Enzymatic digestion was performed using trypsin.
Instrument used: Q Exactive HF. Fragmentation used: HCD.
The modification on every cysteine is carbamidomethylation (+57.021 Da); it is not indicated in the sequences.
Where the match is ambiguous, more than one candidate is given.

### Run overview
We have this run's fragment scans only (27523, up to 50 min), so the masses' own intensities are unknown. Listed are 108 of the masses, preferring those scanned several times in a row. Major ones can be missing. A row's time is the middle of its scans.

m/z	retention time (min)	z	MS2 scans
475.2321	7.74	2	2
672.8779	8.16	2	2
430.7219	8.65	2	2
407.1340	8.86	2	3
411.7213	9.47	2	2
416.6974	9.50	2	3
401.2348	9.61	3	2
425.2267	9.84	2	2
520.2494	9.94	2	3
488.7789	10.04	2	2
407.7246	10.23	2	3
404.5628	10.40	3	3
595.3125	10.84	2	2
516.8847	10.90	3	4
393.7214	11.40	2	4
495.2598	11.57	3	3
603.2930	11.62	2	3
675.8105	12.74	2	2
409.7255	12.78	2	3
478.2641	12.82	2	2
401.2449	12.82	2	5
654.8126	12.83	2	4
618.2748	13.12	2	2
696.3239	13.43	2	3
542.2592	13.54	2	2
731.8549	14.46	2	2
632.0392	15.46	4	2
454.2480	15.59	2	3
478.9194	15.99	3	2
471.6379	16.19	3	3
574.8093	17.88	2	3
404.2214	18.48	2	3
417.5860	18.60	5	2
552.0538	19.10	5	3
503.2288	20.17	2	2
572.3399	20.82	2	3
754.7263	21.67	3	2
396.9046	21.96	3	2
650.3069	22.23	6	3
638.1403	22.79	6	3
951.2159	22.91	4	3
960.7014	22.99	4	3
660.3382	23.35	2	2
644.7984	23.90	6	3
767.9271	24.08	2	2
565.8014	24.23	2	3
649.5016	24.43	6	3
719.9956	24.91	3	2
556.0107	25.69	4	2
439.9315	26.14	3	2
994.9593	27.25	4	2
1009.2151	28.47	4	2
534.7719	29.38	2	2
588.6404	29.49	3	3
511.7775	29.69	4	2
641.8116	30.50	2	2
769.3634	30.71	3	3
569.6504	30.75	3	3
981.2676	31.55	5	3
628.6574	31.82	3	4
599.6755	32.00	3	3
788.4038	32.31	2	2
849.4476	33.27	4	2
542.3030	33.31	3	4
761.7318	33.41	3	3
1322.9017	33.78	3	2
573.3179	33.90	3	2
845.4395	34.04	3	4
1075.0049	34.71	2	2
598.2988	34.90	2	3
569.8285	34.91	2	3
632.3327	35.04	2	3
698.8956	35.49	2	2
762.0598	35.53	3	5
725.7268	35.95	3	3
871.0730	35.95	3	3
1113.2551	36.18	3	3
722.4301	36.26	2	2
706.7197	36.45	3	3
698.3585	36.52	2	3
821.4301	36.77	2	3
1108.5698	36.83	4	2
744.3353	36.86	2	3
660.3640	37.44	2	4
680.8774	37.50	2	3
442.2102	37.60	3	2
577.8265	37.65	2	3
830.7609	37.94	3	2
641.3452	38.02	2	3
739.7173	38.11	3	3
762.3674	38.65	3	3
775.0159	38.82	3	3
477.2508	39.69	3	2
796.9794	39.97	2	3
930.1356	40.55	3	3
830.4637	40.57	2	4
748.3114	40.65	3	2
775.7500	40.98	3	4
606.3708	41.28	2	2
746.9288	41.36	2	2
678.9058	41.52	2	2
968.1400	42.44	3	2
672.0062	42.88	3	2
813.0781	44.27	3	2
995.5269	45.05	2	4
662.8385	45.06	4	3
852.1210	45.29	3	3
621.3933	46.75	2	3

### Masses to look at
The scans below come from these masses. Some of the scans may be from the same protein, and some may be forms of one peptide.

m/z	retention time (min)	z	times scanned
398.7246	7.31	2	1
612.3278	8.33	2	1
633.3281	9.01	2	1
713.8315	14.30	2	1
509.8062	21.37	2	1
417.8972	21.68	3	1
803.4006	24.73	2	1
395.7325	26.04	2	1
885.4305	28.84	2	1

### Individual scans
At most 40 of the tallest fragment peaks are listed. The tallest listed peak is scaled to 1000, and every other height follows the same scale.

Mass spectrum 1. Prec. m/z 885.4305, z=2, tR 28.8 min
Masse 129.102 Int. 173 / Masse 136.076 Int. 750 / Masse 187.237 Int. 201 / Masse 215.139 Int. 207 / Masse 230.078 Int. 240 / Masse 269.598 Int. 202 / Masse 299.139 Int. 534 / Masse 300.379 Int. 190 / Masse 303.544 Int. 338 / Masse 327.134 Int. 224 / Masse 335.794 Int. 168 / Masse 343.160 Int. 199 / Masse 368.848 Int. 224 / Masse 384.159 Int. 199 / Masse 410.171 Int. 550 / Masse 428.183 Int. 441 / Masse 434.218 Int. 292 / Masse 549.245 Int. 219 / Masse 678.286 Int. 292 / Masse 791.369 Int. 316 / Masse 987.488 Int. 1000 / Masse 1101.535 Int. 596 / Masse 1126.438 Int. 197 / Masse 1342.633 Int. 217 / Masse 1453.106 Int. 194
Matches: {"YYTLHNAIIEDCVR via the M+3 peak": "75%", "YYTLHN(deam)AIIEDCVR via the M+2 peak": "10%"}
Assignments (first sequence): 136.076 = Y immonium, 215.139 = TL internal, 299.139 = a2, 327.134 = b2, 410.171 = b3-H2O, 428.183 = b3, 434.218 = y3, 549.245 = y4, 678.286 = y5, 791.369 = y6

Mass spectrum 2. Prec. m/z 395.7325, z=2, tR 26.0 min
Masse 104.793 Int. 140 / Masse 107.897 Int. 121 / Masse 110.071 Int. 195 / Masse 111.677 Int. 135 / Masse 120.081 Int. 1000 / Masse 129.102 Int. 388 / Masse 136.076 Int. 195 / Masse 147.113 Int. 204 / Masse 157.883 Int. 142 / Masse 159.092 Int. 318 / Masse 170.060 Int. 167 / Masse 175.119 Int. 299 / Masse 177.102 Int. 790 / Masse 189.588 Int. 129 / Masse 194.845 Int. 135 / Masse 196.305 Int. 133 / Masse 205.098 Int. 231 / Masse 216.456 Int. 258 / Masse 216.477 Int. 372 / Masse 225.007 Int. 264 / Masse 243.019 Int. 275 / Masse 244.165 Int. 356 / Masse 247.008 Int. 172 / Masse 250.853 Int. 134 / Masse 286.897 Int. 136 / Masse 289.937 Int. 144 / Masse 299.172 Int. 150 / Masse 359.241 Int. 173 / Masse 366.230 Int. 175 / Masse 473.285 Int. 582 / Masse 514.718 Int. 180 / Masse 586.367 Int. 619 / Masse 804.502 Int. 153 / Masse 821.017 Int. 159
Matches: {"GFLNLAR": "95%"}
Assignments: 120.081 = F immonium, 175.119 = y1, 177.102 = a2, 205.098 = b2, 299.172 = NLA internal, 359.241 = y3, 473.285 = y4, 586.367 = y5

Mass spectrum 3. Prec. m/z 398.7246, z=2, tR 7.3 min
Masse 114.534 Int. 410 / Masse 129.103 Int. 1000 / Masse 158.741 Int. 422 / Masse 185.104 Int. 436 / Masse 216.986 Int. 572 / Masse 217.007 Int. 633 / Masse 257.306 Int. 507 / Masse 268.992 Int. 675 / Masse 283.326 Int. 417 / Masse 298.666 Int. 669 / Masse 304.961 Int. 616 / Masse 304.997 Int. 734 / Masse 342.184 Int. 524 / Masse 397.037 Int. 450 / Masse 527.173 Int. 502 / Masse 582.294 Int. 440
Matches: {"KHAGDLR": "60%"}
Assignments: nothing assigned

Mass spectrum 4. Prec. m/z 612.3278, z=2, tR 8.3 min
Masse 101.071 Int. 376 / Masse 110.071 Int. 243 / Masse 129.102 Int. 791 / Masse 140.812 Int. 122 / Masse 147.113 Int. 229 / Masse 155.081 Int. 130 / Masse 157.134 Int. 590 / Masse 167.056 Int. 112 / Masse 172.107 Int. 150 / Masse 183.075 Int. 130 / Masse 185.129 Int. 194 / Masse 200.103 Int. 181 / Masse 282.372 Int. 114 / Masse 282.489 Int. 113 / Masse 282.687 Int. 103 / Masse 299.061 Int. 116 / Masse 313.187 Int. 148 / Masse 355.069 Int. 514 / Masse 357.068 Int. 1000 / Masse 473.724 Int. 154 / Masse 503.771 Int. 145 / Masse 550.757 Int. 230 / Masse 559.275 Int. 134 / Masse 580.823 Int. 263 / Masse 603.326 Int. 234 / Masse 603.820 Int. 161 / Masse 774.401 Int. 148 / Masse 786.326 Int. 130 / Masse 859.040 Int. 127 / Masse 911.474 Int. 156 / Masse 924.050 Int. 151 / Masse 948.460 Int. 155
Matches: {"QALHSGQNQLK": "70%"}
Assignments: 101.071 = a1, 110.071 = H immonium, 129.102 = y1-H2O, 147.113 = y1, 172.107 = a2, 183.075 = b2-NH3, 200.103 = b2, 313.187 = b3, 473.724 = b9-H2O++, 503.771 = y9-H2O++, 603.326 = precursor-H2O++, 603.820 = precursor-NH3++, 911.474 = y8

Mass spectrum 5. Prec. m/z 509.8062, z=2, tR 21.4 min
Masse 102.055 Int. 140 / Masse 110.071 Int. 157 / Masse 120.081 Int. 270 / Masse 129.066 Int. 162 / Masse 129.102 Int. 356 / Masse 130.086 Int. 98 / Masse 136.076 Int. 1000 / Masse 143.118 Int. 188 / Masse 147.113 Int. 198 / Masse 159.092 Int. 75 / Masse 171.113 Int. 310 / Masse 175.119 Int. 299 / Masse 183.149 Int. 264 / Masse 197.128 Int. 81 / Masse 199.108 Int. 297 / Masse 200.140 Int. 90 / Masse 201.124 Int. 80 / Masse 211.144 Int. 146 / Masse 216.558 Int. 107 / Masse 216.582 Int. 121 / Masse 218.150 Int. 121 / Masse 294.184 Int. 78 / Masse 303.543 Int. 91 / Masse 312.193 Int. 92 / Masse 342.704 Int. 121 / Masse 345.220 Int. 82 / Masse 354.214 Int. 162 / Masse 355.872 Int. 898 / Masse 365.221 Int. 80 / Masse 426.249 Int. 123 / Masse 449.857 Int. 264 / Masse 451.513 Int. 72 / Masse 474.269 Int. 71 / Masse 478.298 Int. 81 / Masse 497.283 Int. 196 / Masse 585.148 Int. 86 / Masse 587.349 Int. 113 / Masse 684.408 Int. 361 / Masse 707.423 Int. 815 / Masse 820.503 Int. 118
Matches: {"TPLPLAGPPR": "99%"}
Assignments: 171.113 = a2, 175.119 = y1, 199.108 = b2, 294.184 = b3-H2O, 312.193 = b3, 354.214 = y7++, 426.249 = y4, 497.283 = y5, 707.423 = y7, 820.503 = y8

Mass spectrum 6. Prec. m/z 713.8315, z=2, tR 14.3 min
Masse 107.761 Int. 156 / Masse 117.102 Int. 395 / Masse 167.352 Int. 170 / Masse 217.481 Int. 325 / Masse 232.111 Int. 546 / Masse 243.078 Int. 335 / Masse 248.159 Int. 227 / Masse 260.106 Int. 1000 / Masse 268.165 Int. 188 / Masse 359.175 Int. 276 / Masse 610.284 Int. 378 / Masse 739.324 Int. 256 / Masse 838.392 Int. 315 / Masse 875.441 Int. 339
Matches: {"VCVETVESGAM(ox)TK": "99%"}
Assignments: 232.111 = a2, 248.159 = y2, 260.106 = b2, 359.175 = b3, 610.284 = y6, 739.324 = y7, 838.392 = y8, 875.441 = y9-CH4SO

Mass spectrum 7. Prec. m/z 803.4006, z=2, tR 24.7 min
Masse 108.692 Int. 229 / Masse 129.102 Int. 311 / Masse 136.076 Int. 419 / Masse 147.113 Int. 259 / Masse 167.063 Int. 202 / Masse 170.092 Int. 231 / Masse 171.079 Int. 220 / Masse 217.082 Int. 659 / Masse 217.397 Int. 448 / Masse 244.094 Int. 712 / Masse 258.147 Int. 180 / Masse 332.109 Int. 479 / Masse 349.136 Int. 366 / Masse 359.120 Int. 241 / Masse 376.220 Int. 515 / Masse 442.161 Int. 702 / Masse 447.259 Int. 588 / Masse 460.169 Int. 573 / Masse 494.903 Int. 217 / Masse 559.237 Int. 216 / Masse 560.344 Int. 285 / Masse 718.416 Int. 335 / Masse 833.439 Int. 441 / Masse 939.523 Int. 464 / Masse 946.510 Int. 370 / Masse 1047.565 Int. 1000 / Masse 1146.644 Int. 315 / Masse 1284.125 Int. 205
Matches: {"TDDQVTIDSALATQK": "99%"}
Assignments: 129.102 = y1-H2O, 147.113 = y1, 217.082 = b2, 244.094 = DQ internal, 258.147 = y2-NH3, 332.109 = b3, 359.120 = DDQ internal, 376.220 = y3, 442.161 = b4-H2O, 447.259 = y4, 460.169 = b4, 559.237 = b5, 560.344 = y5, 718.416 = y7, 833.439 = y8, 1047.565 = y10, 1146.644 = y11

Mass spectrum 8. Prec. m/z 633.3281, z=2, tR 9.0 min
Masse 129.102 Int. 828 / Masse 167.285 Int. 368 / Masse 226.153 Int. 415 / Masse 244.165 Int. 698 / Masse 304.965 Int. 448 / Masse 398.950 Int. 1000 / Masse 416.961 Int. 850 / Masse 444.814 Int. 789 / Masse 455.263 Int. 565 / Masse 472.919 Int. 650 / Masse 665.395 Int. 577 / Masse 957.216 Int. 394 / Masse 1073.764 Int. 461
Matches: {"KQELDSSHPPK": "60%"}
Assignments: 129.102 = y1-H2O, 226.153 = y2-H2O, 244.165 = y2

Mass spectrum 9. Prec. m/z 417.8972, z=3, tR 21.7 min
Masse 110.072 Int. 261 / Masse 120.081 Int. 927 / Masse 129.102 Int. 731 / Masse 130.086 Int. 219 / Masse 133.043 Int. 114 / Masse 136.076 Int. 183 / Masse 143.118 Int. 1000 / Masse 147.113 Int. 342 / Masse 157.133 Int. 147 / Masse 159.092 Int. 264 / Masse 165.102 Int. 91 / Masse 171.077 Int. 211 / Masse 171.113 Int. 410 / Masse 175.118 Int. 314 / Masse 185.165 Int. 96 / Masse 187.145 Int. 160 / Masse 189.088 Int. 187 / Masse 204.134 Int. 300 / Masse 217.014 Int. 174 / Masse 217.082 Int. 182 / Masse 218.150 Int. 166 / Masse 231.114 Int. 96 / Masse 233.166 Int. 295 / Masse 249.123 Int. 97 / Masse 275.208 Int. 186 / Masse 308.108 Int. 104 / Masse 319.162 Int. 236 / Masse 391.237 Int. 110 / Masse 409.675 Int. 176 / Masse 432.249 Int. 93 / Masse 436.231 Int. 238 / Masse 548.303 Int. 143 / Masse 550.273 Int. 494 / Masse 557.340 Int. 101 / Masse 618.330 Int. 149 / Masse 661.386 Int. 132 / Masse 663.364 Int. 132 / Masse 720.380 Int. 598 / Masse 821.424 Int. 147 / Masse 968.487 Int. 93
Matches: {"AVIFCLSADKK": "98%"}
Assignments: 120.081 = F immonium, 129.102 = y1-H2O, 130.086 = y1-NH3, 133.043 = C(cam) immonium, 143.118 = a2, 147.113 = y1, 171.113 = b2, 275.208 = y2, 548.303 = y5, 661.386 = y6, 821.424 = y7, 968.487 = y8

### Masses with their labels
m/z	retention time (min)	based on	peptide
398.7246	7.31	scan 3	KHAGDLR (uncertain)
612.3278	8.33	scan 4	QALHSGQNQLK (uncertain)
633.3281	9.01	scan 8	KQELDSSHPPK (uncertain)
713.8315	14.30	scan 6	VCVETVESGAM(ox)TK
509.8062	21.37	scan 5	TPLPLAGPPR
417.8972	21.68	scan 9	AVIFCLSADKK
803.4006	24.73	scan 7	TDDQVTIDSALATQK
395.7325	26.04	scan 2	GFLNLAR
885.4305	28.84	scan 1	YYTLHNAIIEDCVR via the M+3 peak (uncertain)